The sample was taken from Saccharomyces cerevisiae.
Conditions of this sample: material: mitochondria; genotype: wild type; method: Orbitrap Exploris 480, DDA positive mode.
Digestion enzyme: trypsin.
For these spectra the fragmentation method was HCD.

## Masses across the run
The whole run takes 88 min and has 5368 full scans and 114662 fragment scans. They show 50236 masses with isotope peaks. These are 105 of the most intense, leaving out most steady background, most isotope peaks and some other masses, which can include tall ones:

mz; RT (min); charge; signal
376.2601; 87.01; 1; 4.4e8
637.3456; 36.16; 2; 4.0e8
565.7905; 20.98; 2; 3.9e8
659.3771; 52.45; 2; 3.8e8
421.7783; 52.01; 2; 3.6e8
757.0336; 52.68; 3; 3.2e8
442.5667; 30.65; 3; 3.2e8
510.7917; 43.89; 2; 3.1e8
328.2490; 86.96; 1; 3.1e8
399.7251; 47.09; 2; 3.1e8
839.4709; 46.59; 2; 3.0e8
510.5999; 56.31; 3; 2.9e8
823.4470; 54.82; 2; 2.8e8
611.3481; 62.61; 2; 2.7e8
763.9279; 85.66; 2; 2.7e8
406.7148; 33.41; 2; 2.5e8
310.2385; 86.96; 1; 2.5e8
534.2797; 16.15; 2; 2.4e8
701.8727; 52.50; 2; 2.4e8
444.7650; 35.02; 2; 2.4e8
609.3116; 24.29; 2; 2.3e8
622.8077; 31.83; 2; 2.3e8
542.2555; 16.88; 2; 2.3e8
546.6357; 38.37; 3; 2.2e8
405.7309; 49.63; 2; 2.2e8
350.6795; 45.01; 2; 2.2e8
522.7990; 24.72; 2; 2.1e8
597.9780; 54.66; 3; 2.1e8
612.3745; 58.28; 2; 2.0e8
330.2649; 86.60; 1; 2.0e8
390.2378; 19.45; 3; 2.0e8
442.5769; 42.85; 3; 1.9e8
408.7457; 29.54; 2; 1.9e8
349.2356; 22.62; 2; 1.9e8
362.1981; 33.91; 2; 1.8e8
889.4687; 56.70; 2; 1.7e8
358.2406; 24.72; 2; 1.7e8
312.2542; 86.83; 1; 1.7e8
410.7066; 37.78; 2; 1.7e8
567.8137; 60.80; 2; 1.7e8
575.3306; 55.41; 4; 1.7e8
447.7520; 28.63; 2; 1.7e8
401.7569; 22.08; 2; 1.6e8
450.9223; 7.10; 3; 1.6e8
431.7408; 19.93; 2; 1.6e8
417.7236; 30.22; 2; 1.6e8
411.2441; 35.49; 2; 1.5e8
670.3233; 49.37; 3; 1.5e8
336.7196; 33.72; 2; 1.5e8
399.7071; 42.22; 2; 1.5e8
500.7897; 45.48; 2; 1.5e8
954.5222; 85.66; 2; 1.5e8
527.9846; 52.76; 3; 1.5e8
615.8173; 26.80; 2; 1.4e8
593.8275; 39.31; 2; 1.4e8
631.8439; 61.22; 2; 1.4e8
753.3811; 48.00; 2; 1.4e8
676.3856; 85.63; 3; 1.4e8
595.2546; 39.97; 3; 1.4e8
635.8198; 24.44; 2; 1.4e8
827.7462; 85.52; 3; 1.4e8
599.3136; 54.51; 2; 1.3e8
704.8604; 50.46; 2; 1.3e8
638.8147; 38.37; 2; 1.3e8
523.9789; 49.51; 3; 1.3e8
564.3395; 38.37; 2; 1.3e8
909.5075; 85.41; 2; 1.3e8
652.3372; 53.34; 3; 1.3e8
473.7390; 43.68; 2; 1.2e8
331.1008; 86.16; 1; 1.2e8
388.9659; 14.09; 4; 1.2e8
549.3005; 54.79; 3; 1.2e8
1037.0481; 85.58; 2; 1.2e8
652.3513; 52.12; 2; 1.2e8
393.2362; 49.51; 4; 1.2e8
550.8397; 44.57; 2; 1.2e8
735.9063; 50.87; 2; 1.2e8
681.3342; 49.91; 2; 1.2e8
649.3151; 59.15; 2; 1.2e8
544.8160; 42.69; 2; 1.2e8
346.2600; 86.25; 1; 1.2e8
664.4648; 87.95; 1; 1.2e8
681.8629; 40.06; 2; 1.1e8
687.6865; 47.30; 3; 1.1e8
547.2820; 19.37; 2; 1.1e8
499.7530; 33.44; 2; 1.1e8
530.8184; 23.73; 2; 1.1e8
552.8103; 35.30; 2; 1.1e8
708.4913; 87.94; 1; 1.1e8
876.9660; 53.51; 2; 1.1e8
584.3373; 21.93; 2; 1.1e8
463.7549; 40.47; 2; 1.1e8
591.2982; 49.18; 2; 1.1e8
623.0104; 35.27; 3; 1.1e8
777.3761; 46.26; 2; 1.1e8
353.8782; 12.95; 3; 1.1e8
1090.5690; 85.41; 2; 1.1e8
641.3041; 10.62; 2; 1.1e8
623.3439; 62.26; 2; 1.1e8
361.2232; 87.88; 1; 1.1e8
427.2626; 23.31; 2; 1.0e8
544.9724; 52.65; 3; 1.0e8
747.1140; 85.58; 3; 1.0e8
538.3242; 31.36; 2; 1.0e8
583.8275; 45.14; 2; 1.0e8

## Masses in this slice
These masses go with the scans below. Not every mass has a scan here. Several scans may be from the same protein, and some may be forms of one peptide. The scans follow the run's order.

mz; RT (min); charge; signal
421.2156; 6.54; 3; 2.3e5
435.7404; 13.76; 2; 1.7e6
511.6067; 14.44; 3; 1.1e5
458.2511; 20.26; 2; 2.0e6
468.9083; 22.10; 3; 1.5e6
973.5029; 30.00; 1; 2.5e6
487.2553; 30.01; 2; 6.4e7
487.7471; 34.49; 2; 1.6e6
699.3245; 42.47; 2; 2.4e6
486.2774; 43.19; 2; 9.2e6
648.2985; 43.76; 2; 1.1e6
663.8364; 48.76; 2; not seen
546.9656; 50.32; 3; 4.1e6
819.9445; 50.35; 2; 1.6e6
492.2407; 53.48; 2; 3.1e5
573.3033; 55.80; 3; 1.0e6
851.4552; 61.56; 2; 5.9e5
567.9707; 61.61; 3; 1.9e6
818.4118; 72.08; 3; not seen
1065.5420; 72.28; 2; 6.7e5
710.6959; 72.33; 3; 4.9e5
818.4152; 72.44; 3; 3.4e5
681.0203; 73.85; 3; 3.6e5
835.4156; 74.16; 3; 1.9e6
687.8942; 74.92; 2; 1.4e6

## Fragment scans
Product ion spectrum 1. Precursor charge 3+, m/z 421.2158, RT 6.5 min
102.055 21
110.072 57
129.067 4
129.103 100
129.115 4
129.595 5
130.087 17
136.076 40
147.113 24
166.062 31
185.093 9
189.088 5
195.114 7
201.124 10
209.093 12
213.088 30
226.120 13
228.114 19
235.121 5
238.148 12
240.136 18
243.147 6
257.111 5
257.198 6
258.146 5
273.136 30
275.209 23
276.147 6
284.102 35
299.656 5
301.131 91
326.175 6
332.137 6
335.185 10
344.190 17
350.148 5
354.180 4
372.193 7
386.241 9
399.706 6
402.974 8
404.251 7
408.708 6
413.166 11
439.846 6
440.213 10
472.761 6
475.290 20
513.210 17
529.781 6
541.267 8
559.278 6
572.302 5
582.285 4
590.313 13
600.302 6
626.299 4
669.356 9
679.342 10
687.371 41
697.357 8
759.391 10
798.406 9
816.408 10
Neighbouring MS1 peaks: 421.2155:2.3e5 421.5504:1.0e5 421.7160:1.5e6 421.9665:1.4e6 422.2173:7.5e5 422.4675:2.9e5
Assignment: TDGTKGPSEEIK (confidence 0.60)
From: 5-demethoxyubiquinone hydroxylase, mitochondrial (CAT5, P41735), if the peptide is right
Peaks accounted for: 129.103 = y1-H2O, 147.113 = y1, 102.055 = E immonium, 130.087 = y1-NH3, 759.391 = y7, 189.088 = a2
Looks chimeric with: YHPDINKEPDAEKK, charge 4, m/z 421.72; its peaks: 275.209 = y2, 301.131 = b2, 404.251 = y3, 475.290 = y4, 513.210 = b4, 590.313 = y5, 687.371 = y6, 816.408 = y7

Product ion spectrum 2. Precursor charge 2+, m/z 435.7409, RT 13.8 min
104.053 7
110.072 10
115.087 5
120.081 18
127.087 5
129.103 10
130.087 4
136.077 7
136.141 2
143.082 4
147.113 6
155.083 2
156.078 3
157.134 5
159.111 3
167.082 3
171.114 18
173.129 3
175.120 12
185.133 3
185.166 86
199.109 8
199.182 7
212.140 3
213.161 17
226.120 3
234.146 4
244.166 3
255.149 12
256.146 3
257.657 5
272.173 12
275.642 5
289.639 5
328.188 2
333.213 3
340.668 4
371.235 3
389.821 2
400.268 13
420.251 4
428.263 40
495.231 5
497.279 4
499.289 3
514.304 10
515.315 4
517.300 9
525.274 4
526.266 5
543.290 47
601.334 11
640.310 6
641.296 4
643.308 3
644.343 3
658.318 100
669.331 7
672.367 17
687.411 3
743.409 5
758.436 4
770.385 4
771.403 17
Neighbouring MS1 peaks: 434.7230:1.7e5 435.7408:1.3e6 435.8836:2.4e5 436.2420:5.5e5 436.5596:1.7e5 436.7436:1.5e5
Assignment: VIDN(+0.98)GVPR (confidence 0.99)
From: Uncharacterized ABC transporter ATP-binding protein YDR061W (YDR061W, Q12298)
Peaks accounted for: 658.318 = y6, 185.166 = a2, 543.290 = y5, 428.263 = y4, 771.403 = y7, 213.161 = b2, 255.149 = y2-NH3, 272.173 = y2, 175.120 = y1, 640.310 = y6-H2O, 526.266 = y5-NH3, 641.296 = y6-NH3, 328.188 = b3

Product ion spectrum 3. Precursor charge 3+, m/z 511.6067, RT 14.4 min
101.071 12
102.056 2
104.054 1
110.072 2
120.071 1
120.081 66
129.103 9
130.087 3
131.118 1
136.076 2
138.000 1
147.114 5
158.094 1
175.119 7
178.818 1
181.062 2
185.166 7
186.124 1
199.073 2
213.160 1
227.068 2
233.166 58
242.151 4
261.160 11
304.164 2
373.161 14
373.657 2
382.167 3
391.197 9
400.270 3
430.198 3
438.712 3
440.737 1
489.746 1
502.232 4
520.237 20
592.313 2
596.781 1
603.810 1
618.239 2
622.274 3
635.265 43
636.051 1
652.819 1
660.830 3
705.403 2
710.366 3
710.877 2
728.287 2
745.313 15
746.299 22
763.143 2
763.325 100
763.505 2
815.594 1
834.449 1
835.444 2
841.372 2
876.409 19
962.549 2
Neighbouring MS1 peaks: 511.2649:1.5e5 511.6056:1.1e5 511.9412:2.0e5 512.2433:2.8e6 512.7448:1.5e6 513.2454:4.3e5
Assignment: IVDNEKELMEGKK (confidence 0.90)
From: ATPase synthesis protein 25, mitochondrial (ATP25, Q03153)
Peaks accounted for: 129.103 = y1-H2O, 185.166 = a2, 147.114 = y1, 130.087 = y1-NH3, 710.366 = y12++, 660.830 = y11++, 102.056 = E immonium, 705.403 = y6, 962.549 = y8, 592.313 = y5, 834.449 = y7, 213.160 = b2, 104.054 = M immonium

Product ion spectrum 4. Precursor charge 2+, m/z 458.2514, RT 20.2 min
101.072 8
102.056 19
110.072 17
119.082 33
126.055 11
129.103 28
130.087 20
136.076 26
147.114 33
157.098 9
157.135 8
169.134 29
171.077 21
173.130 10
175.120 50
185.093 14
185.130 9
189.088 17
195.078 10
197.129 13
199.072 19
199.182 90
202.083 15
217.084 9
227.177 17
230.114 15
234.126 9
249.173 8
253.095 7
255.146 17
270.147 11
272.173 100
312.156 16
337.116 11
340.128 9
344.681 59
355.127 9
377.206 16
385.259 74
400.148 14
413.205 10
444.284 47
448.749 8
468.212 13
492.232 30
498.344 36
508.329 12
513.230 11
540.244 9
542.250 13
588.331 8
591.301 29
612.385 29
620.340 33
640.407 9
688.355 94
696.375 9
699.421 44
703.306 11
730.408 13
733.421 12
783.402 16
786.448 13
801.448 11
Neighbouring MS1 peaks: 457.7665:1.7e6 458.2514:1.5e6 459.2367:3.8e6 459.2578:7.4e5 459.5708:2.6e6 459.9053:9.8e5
Assignment: ESSNILPR (confidence 0.99)
From: Uncharacterized ABC transporter ATP-binding protein YDR061W (YDR061W, Q12298)
Peaks accounted for: 272.173 = y2, 385.259 = y3, 175.120 = y1, 699.421 = y6, 498.344 = y4, 612.385 = y5, 102.056 = a1, 199.072 = b2-H2O, 255.146 = y2-NH3, 189.088 = a2, 400.148 = b4-H2O, 786.448 = y7, 513.230 = b5-H2O, 217.084 = b2
Looks chimeric with: LIPVDTEK, charge 2, m/z 457.77; its peaks: 147.114 = y1, 227.177 = b2, 377.206 = y3, 492.232 = y4, 591.301 = y5, 688.355 = y6

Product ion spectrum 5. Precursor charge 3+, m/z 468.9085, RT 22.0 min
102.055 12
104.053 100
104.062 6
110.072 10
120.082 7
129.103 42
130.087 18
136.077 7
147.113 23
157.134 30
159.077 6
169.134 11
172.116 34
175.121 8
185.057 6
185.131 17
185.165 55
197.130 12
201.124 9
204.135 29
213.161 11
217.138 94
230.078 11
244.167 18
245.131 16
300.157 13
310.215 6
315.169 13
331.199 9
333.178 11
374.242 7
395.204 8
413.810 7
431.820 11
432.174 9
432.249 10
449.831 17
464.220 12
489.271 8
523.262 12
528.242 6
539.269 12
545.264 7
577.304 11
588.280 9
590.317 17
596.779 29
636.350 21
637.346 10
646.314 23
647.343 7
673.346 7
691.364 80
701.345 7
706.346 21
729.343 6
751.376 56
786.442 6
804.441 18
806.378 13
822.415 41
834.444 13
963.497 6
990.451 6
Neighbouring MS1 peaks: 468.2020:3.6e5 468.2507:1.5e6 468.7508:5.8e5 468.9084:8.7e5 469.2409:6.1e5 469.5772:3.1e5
Relative to scan 3, the neutral mass is about 128.09 Da lighter. Recurring here: that scan's b2 and y1. Moved by the same mass, divided by the ion's charge: that scan's y5 to 464.220 (y4 here), y6 to 577.304 (y5 here), y7 to 706.346 (y6 here), y8 to 834.444 (y7 here), y11++ to 596.779 (y10++ here).
Assignment: IVDNEKELMEGK (confidence 0.99)
From: ATPase synthesis protein 25, mitochondrial (ATP25, Q03153)
Peaks accounted for: 104.053 = M immonium, 185.165 = a2, 129.103 = y1-H2O, 204.135 = y2, 596.779 = y10++, 147.113 = y1, 646.314 = y11++, 706.346 = y6, 130.087 = y1-NH3, 834.444 = y7, 315.169 = y3-H2O, 539.269 = y9++, 464.220 = y4, 102.055 = E immonium, 333.178 = y3, 213.161 = b2, 577.304 = y5

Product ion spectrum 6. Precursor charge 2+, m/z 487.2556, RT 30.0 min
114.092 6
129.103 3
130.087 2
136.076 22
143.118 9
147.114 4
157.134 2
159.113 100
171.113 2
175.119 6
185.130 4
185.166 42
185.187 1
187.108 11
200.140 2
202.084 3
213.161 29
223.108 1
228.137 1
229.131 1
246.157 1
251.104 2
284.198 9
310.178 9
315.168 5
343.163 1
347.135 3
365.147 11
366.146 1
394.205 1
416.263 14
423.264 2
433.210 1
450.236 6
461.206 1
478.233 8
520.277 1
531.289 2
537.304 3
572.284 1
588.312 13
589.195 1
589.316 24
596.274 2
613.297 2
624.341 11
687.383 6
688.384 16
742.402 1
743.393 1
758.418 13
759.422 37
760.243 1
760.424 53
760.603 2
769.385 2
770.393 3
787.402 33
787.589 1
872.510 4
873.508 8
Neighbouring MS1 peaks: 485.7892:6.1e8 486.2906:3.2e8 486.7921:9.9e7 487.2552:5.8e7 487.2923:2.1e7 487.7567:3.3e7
Assignment: SVYSNLYK (confidence 0.99)
From: ATP synthase subunit g, mitochondrial (ATP20, Q12233)
Peaks accounted for: 159.113 = a2, 787.402 = y6, 136.076 = Y immonium, 187.108 = b2, 365.147 = internal YSN, 624.341 = y5, 310.178 = y2, 478.233 = internal YSNL, 315.168 = internal SNL, 147.114 = y1, 129.103 = y1-H2O, 537.304 = y4, 347.135 = internal YSN-H2O, 130.087 = y1-NH3, 423.264 = y3, 769.385 = y6-H2O, 394.205 = y6++, 520.277 = y4-NH3

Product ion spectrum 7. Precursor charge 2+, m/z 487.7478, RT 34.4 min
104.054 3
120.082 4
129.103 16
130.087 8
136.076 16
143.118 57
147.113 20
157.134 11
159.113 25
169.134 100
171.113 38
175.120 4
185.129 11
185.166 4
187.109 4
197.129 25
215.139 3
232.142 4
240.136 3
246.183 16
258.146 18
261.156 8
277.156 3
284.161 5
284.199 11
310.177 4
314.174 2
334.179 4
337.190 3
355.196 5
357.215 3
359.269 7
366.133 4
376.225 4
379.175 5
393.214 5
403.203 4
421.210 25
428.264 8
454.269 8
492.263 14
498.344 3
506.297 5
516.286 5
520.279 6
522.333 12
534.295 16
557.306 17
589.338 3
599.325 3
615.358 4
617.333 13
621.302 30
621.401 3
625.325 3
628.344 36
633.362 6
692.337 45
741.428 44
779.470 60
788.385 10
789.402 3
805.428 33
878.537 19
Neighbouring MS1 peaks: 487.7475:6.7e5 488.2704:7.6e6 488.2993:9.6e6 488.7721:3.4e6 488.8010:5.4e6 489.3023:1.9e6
Assignment: SVYSN(+0.98)LYK (confidence 0.50)
From: ATP synthase subunit g, mitochondrial (ATP20, Q12233), if the peptide is right
Peaks accounted for: 159.113 = a2, 147.113 = y1, 129.103 = y1-H2O, 136.076 = Y immonium, 788.385 = y6, 130.087 = y1-NH3, 520.279 = y4-H2O, 187.109 = b2, 310.177 = y2, 625.325 = y5

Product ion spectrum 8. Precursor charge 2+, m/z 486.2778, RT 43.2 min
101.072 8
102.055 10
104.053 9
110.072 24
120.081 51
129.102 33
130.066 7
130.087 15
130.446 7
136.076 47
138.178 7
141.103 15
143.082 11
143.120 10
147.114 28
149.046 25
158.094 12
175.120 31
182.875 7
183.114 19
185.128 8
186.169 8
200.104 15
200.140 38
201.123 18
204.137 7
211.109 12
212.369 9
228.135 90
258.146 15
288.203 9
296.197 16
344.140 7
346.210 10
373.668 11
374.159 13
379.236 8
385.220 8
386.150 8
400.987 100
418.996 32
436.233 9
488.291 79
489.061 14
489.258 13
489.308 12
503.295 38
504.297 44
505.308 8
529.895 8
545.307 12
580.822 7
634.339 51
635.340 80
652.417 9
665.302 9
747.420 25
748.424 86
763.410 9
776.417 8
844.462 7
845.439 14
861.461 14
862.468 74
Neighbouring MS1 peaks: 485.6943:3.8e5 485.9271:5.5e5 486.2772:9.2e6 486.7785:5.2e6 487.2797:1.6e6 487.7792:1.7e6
Assignment: unknown

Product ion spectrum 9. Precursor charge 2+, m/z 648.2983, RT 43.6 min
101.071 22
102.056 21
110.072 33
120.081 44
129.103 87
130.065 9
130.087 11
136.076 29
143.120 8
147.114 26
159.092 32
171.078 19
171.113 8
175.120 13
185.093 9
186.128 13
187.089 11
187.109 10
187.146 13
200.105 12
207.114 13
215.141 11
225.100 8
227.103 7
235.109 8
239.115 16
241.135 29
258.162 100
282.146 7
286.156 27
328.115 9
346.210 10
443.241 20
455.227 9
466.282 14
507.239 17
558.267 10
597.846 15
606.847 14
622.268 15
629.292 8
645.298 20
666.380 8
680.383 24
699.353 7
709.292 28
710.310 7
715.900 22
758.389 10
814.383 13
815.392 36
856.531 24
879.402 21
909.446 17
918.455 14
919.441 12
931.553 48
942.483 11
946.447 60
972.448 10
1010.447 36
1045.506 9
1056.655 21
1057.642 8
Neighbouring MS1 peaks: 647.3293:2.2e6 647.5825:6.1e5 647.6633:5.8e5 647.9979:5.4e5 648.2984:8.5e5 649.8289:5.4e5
Assignment: WVMGLSN(+0.98)GQM(+15.99)R (confidence 0.99)
From: Uncharacterized ABC transporter ATP-binding protein YDR061W (YDR061W, Q12298)
Peaks accounted for: 258.162 = a2, 946.447 = y9-CH4SO, 1010.447 = y9, 159.092 = W immonium, 709.292 = y6, 286.156 = b2, 101.071 = Q immonium, 879.402 = y8, 443.241 = y4-CH4SO, 645.298 = y6-CH4SO, 507.239 = y4, 622.268 = y5, 175.120 = y1, 558.267 = y5-CH4SO, 758.389 = y7-CH4SO

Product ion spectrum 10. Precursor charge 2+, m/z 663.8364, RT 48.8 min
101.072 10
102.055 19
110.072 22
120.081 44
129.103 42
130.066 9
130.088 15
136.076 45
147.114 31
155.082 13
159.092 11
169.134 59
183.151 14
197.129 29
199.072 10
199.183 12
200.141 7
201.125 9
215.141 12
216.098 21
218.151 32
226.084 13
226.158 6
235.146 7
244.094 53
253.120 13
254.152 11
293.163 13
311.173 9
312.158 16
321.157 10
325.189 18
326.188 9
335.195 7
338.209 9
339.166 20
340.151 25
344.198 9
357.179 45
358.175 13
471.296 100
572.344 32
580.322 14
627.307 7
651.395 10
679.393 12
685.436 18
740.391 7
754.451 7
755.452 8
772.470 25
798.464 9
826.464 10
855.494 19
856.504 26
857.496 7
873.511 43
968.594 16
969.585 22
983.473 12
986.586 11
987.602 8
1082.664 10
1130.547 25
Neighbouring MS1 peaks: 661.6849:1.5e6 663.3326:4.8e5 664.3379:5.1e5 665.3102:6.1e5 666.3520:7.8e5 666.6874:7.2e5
Assignment: PVFQDLYESTK (confidence 0.99)
From: Ketol-acid reductoisomerase, mitochondrial (ILV5, P06168)
Peaks accounted for: 169.134 = a2, 136.076 = Y immonium, 357.179 = internal QDL, 120.081 = F immonium, 129.103 = y1-H2O, 147.114 = y1, 197.129 = b2, 1130.547 = y9, 102.055 = E immonium, 130.088 = y1-NH3, 983.473 = y8, 101.072 = Q immonium, 326.188 = b3-H2O, 344.198 = b3, 740.391 = y6, 627.307 = y5, 335.195 = y3

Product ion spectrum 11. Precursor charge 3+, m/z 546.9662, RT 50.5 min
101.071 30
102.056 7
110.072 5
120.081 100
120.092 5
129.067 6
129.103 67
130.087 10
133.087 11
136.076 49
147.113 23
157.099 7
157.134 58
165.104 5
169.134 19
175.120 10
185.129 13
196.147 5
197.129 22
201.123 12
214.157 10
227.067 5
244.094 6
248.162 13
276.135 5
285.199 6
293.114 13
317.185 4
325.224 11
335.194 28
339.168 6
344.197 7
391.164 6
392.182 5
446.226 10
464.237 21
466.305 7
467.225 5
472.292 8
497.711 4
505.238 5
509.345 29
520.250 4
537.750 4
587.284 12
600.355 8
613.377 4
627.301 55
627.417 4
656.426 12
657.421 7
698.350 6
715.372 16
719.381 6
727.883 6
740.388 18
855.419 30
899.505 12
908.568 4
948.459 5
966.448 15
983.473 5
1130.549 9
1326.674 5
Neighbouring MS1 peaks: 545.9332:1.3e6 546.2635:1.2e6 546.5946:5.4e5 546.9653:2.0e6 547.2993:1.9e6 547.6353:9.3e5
Against scan 10, this peptide measures about 312.22 Da heavier. The peaks in common include scan 10's y1, y3, y5, y6, y8 and y9. Moved by the same mass: that scan's b2 to 509.345 (b5 here).
Assignment: ALKPVFQDLYESTK (confidence 0.99)
From: Ketol-acid reductoisomerase, mitochondrial (ILV5, P06168)
Peaks accounted for: 120.081 = F immonium, 129.103 = y1-H2O, 157.134 = a2, 627.301 = y5, 136.076 = Y immonium, 855.419 = y7, 101.071 = Q immonium, 509.345 = b5, 335.194 = y3, 147.113 = y1, 197.129 = b4-NH3++, 464.237 = y4, 740.388 = y6, 966.448 = y8-NH3, 293.114 = internal YE, 248.162 = y2, 185.129 = b2, 587.284 = internal PVFQD, 899.505 = b8, 325.224 = internal KPV, 446.226 = y4-H2O, 130.087 = y1-NH3, 1130.549 = y9, 472.292 = internal KPVF, 344.197 = internal PVF, 102.056 = E immonium, 727.883 = y12++, 719.381 = y12-NH3++, 391.164 = internal FQD, 244.094 = internal QD, 983.473 = y8, 1326.674 = y11, 276.135 = internal FQ, 392.182 = internal DLY, 317.185 = y3-H2O

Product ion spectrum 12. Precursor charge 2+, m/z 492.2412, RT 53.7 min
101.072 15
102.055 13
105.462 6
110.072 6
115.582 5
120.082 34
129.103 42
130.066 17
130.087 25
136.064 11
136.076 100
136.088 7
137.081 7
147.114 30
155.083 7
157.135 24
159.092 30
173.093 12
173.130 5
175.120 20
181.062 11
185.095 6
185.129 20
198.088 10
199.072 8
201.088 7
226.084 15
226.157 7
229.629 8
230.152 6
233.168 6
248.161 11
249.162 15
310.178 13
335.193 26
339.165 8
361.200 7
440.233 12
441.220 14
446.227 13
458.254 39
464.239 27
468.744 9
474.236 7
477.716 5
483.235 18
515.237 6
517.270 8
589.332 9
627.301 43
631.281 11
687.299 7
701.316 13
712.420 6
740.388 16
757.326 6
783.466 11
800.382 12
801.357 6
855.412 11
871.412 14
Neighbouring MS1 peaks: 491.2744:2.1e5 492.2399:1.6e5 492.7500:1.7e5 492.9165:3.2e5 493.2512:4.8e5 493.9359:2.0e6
Relative to scan 10, this peptide measures about 343.19 Da lighter. Recurring here: scan 10's y1, y3, y5 and y6.
Assignment: QDLYESTK (confidence 0.99)
From: Ketol-acid reductoisomerase, mitochondrial (ILV5, P06168)
Peaks accounted for: 136.076 = Y immonium, 627.301 = y5, 129.103 = y1-H2O, 147.114 = y1, 464.239 = y4, 335.193 = y3, 130.087 = y1-NH3, 483.235 = precursor-H2O++, 740.388 = y6, 226.084 = b2-H2O, 101.072 = a1, 446.227 = y4-H2O, 102.055 = E immonium, 855.412 = y7, 631.281 = b5-H2O, 248.161 = y2, 339.165 = b3-H2O, 137.081 = Y immonium isotope, 230.152 = y2-H2O

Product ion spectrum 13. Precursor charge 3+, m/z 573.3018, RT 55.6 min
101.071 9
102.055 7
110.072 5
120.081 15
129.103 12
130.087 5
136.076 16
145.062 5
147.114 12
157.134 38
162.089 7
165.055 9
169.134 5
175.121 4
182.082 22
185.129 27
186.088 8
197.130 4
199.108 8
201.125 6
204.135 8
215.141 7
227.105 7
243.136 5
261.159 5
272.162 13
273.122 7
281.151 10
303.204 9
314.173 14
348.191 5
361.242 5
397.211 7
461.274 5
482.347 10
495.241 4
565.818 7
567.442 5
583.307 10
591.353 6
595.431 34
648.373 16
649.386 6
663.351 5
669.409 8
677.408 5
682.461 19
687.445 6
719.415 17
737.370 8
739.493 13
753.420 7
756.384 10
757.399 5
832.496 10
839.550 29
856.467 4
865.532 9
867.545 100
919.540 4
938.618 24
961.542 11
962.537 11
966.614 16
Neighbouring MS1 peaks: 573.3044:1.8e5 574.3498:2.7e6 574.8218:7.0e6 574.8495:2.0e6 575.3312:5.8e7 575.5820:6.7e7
Assignment: M(+15.99)PHLIELDGLSVSYK (confidence 0.90)
From: Uncharacterized ABC transporter ATP-binding protein YDR061W (YDR061W, Q12298)
Peaks accounted for: 136.076 = Y immonium, 129.103 = y1-H2O, 147.114 = y1, 583.307 = y5, 199.108 = y3++, 737.370 = b6, 102.055 = E immonium, 753.420 = y7, 397.211 = y3, 110.072 = H immonium, 130.087 = y1-NH3, 495.241 = b4
Looks chimeric with: ALELAGPSFIK, charge 2, m/z 573.33; its peaks: 185.129 = b2, 314.173 = b3, 591.353 = y5, 648.373 = y6, 719.415 = y7, 832.496 = y8, 961.542 = y9

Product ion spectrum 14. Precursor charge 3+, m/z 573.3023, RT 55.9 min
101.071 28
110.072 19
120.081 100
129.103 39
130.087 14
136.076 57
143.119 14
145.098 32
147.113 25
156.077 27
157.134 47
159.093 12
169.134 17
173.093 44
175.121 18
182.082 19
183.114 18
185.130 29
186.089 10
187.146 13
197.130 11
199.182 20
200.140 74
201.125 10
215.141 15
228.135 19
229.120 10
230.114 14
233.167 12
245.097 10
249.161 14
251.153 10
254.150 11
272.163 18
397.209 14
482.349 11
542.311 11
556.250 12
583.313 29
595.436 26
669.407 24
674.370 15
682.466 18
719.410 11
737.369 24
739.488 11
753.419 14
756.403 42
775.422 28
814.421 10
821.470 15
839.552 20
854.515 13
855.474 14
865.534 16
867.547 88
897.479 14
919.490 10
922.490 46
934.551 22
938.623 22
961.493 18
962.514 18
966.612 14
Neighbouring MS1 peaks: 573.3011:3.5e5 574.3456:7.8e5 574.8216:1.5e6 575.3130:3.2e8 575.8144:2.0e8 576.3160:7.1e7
Same precursor as scan 13 and at about the same time. Shared peaks include that scan's b6, y1, y3, y5 and y7.
Assignment: M(+15.99)PHLIELDGLSVSYK (confidence 0.90)
From: Uncharacterized ABC transporter ATP-binding protein YDR061W (YDR061W, Q12298)
Peaks accounted for: 136.076 = Y immonium, 129.103 = y1-H2O, 583.313 = y5, 147.113 = y1, 737.369 = b6, 110.072 = H immonium, 397.209 = y3, 753.419 = y7, 130.087 = y1-NH3, 245.097 = b2

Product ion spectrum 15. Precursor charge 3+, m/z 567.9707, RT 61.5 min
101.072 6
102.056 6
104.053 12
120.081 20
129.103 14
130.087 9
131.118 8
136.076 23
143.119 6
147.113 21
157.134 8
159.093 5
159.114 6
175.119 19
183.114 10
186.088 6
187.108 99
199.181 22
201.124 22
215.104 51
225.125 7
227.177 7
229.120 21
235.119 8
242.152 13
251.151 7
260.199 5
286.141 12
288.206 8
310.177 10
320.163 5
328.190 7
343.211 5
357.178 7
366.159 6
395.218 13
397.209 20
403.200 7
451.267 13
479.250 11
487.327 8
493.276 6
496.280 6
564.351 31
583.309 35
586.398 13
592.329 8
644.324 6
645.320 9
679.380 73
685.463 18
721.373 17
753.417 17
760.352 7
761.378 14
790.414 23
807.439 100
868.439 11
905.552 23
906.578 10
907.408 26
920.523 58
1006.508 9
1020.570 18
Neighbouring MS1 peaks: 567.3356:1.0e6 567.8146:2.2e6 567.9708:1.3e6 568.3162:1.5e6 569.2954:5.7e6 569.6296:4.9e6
Against scan 13, the neutral mass is about 15.99 Da lighter. The peaks in common include that scan's y1, y3, y5 and y7. Moved by the same mass: scan 13's b4 to 479.250, b6 to 721.373.
Assignment: MPHLIELDGLSVSYK (confidence 0.99)
From: Uncharacterized ABC transporter ATP-binding protein YDR061W (YDR061W, Q12298)
Peaks accounted for: 583.309 = y5, 136.076 = Y immonium, 147.113 = y1, 397.209 = y3, 721.373 = b6, 753.417 = y7, 129.103 = y1-H2O, 104.053 = M immonium, 868.439 = y8, 479.250 = b4, 310.177 = y2, 130.087 = y1-NH3, 1006.508 = b9, 592.329 = b5, 102.056 = E immonium, 366.159 = b3, 496.280 = y4

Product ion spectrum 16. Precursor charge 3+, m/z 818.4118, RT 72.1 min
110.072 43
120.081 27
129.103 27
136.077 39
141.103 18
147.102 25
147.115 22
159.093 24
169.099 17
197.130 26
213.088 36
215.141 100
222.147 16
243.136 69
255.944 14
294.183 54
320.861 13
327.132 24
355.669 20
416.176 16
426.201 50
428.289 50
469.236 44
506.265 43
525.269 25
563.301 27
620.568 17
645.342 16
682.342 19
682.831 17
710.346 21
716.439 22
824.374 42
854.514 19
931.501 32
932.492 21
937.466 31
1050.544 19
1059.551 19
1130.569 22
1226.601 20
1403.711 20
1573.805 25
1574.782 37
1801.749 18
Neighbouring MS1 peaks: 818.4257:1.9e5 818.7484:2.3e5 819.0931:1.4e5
Assignment: RGSYVM(+15.99)NLLSDAAQSETWPAIK (confidence 0.90)
From: Ketol-acid reductoisomerase, mitochondrial (ILV5, P06168)
Peaks accounted for: 428.289 = y4, 469.236 = b8++, 824.374 = b7, 136.077 = Y immonium, 931.501 = y8, 937.466 = b8, 563.301 = b5, 129.103 = y1-H2O, 159.093 = W immonium, 1130.569 = y10, 147.115 = y1, 355.669 = b6++, 1059.551 = y9, 1050.544 = b9

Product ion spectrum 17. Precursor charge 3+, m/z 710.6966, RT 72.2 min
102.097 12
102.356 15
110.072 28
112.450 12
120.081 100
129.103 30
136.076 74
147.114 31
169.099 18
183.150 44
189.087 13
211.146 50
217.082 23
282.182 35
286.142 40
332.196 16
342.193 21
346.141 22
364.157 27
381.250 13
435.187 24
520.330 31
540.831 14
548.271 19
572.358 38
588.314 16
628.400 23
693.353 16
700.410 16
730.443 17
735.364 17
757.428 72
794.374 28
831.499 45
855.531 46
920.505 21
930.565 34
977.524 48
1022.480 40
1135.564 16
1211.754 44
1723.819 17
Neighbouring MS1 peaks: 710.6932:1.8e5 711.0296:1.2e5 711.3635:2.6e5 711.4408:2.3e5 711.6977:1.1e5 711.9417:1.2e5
Assignment: DTFALIGYGSQGYGQGLNLR (confidence 0.99)
From: Ketol-acid reductoisomerase, mitochondrial (ILV5, P06168)
Peaks accounted for: 120.081 = F immonium, 136.076 = Y immonium, 757.428 = y7, 977.524 = y9, 572.358 = y5, 364.157 = b3, 435.187 = b4, 217.082 = b2, 346.141 = b3-H2O, 920.505 = y8, 342.193 = y6-NH3++, 548.271 = b5, 735.364 = y14++, 332.196 = internal FAL, 700.410 = y6, 1135.564 = b11-H2O, 189.087 = a2

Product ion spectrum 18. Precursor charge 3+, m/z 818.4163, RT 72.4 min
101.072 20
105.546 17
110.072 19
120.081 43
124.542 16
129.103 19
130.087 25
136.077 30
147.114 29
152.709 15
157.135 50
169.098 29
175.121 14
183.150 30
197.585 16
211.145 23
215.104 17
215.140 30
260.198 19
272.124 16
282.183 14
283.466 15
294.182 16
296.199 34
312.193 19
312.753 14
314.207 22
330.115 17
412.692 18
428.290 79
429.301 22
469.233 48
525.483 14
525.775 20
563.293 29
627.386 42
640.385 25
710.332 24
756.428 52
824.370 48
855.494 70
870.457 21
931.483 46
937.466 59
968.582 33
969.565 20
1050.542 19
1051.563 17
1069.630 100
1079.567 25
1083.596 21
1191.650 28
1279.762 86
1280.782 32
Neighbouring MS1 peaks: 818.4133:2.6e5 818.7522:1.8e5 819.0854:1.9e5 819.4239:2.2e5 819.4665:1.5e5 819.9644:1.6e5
The same precursor as scan 16 and at about the same time. Recurring here: that scan's b5, b7, b8, b8++, b9, y1, y4 and y8.
Assignment: RGSYVM(+15.99)NLLSDAAQSETWPAIK (confidence 0.90)
From: Ketol-acid reductoisomerase, mitochondrial (ILV5, P06168)
Peaks accounted for: 428.290 = y4, 937.466 = b8, 824.370 = b7, 469.233 = b8++, 931.483 = y8, 136.077 = Y immonium, 563.293 = b5, 147.114 = y1, 130.087 = y1-NH3, 710.332 = b6, 314.207 = y3-NH3, 525.775 = b9++, 101.072 = Q immonium, 260.198 = y2, 129.103 = y1-H2O, 1050.542 = b9, 412.692 = b7++, 282.183 = internal PAI

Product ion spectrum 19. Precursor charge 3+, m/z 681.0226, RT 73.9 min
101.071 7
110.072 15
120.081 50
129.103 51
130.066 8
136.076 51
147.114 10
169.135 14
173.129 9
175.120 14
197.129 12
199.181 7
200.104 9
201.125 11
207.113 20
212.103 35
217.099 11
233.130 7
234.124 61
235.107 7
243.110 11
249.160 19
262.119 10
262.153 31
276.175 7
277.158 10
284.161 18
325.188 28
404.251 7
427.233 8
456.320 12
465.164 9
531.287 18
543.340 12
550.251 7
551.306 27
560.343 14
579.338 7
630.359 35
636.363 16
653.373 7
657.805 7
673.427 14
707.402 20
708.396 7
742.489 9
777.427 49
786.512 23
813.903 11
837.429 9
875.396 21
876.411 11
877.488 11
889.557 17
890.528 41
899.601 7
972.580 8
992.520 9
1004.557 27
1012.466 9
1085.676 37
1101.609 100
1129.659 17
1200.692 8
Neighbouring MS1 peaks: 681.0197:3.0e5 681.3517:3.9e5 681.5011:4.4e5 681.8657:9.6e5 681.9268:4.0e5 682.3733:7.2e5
Assignment: STLLSLLTAEHPQSWN(+0.98)SR (confidence 0.55); or STLLSLLTAEHPQ(+0.98)SWNSR (confidence 0.05)
The site of the modification is ambiguous.
From: Uncharacterized ABC transporter ATP-binding protein YDR061W (YDR061W, Q12298), if the peptide is right
Peaks accounted for (best match): 262.153 = y2, 284.161 = b3-H2O, 110.072 = H immonium, 175.120 = y1, 813.903 = y14++, 1012.466 = y8, 101.071 = Q immonium

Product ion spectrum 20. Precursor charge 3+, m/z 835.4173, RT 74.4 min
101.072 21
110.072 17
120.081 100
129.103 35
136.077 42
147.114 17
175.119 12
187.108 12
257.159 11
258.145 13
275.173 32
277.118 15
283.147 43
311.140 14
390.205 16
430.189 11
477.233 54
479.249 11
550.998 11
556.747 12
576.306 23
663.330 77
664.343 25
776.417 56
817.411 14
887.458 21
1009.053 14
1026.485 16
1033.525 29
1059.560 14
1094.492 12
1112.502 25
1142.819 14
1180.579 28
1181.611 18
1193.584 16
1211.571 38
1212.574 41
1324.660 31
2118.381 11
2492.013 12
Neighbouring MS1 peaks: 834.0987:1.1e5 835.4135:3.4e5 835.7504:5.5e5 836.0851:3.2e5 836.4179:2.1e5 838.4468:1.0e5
Assignment: YFGLDKDADSVLFEQLSVSDQK (confidence 0.99)
From: Uncharacterized ABC transporter ATP-binding protein YDR061W (YDR061W, Q12298)
Peaks accounted for: 120.081 = F immonium, 663.330 = y6, 776.417 = y7, 477.233 = y4, 283.147 = a2, 136.077 = Y immonium, 1212.574 = b11 isotope, 1211.571 = b11, 129.103 = y1-H2O, 275.173 = y2, 1324.660 = b12, 1033.525 = y9, 1180.579 = y10, 1112.502 = b10, 576.306 = y5, 887.458 = y8-NH3, 101.072 = Q immonium, 147.114 = y1, 390.205 = y3, 277.118 = internal FE, 311.140 = b2, 258.145 = y2-NH3, 556.747 = b10++, 1094.492 = b10-H2O, 187.108 = internal SV

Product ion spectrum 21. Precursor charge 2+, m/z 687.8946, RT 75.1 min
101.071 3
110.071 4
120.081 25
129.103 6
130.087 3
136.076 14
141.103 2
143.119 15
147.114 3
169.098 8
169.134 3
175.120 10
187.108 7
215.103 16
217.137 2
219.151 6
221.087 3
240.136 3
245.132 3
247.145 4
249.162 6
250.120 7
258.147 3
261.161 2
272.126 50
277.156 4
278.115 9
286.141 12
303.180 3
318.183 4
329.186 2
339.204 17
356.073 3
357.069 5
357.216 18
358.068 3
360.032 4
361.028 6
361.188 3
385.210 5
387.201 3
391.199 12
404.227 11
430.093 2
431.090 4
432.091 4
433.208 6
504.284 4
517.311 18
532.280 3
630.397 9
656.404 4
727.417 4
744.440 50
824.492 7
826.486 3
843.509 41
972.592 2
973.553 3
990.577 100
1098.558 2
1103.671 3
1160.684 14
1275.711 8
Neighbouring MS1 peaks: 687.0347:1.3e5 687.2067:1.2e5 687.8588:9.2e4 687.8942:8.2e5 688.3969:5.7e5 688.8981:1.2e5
Assignment: VDGIFVNILTQR (confidence 0.99)
From: ATPase synthesis protein 25, mitochondrial (ATP25, Q03153)
Peaks accounted for: 990.577 = y8, 272.126 = b3, 744.440 = y6, 843.509 = y7, 120.081 = F immonium, 517.311 = y4, 357.216 = a4, 215.103 = b2, 1160.684 = y10, 286.141 = internal DGI, 404.227 = y3, 175.120 = y1, 630.397 = y5, 1275.711 = y11, 187.108 = a2, 219.151 = internal FV-CO, 433.208 = internal DGIF, 385.210 = b4, 727.417 = y6-NH3, 318.183 = internal GIF, 247.145 = internal FV, 504.284 = a5, 826.486 = y7-NH3, 973.553 = y8-NH3, 303.180 = y2, 1103.671 = y9, 101.071 = Q immonium, 361.188 = internal FVN, 532.280 = b5, 387.201 = y3-NH3, 261.161 = internal IF

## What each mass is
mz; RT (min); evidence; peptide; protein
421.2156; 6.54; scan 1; TDGTKGPSEEIK (uncertain); CAT5, if the peptide is right
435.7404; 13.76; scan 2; VIDN(+0.98)GVPR; YDR061W
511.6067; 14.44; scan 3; IVDNEKELMEGKK; ATP25
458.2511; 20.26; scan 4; ESSNILPR; YDR061W
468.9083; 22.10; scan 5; IVDNEKELMEGK; ATP25
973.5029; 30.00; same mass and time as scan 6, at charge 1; SVYSNLYK; ATP20
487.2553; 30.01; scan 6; SVYSNLYK; ATP20
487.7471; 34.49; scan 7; SVYSN(+0.98)LYK (only a guess); ATP20, if the peptide is right
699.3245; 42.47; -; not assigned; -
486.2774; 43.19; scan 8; not assigned; -
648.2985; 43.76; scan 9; WVMGLSN(+0.98)GQM(+15.99)R; YDR061W
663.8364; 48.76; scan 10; PVFQDLYESTK; ILV5
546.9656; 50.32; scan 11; ALKPVFQDLYESTK; ILV5
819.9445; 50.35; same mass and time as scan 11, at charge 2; ALKPVFQDLYESTK; ILV5
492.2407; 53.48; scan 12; QDLYESTK; ILV5
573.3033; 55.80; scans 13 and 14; M(+15.99)PHLIELDGLSVSYK; YDR061W
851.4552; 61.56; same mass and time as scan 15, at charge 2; MPHLIELDGLSVSYK; YDR061W
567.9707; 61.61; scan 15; MPHLIELDGLSVSYK; YDR061W
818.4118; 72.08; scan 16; RGSYVM(+15.99)NLLSDAAQSETWPAIK; ILV5
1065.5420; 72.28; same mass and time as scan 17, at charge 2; DTFALIGYGSQGYGQGLNLR; ILV5
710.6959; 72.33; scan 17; DTFALIGYGSQGYGQGLNLR; ILV5
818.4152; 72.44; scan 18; RGSYVM(+15.99)NLLSDAAQSETWPAIK; ILV5
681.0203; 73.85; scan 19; STLLSLLTAEHPQSWN(+0.98)SR (uncertain); YDR061W, if the peptide is right
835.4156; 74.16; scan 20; YFGLDKDADSVLFEQLSVSDQK; YDR061W
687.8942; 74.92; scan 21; VDGIFVNILTQR; ATP25

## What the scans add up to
- Scans 2, 4, 9, 13, 14, 15 and 20: 5 peptides of Uncharacterized ABC transporter ATP-binding protein YDR061W (YDR061W, Q12298). These scans cover residues 75-82, 158-168, 303-317, 364-371 and 443-464 of its 539 residues. Scan 19 may belong here too.
- Scans 3, 5 and 21: 3 peptides of ATPase synthesis protein 25, mitochondrial (ATP25, Q03153). These scans cover residues 72-84 and 224-235 of its 612 residues.
- Scans 10, 11, 12, 16, 17 and 18: 5 peptides of Ketol-acid reductoisomerase, mitochondrial (ILV5, P06168). These scans cover residues 78-97, 137-158 and 334-347 of its 395 residues.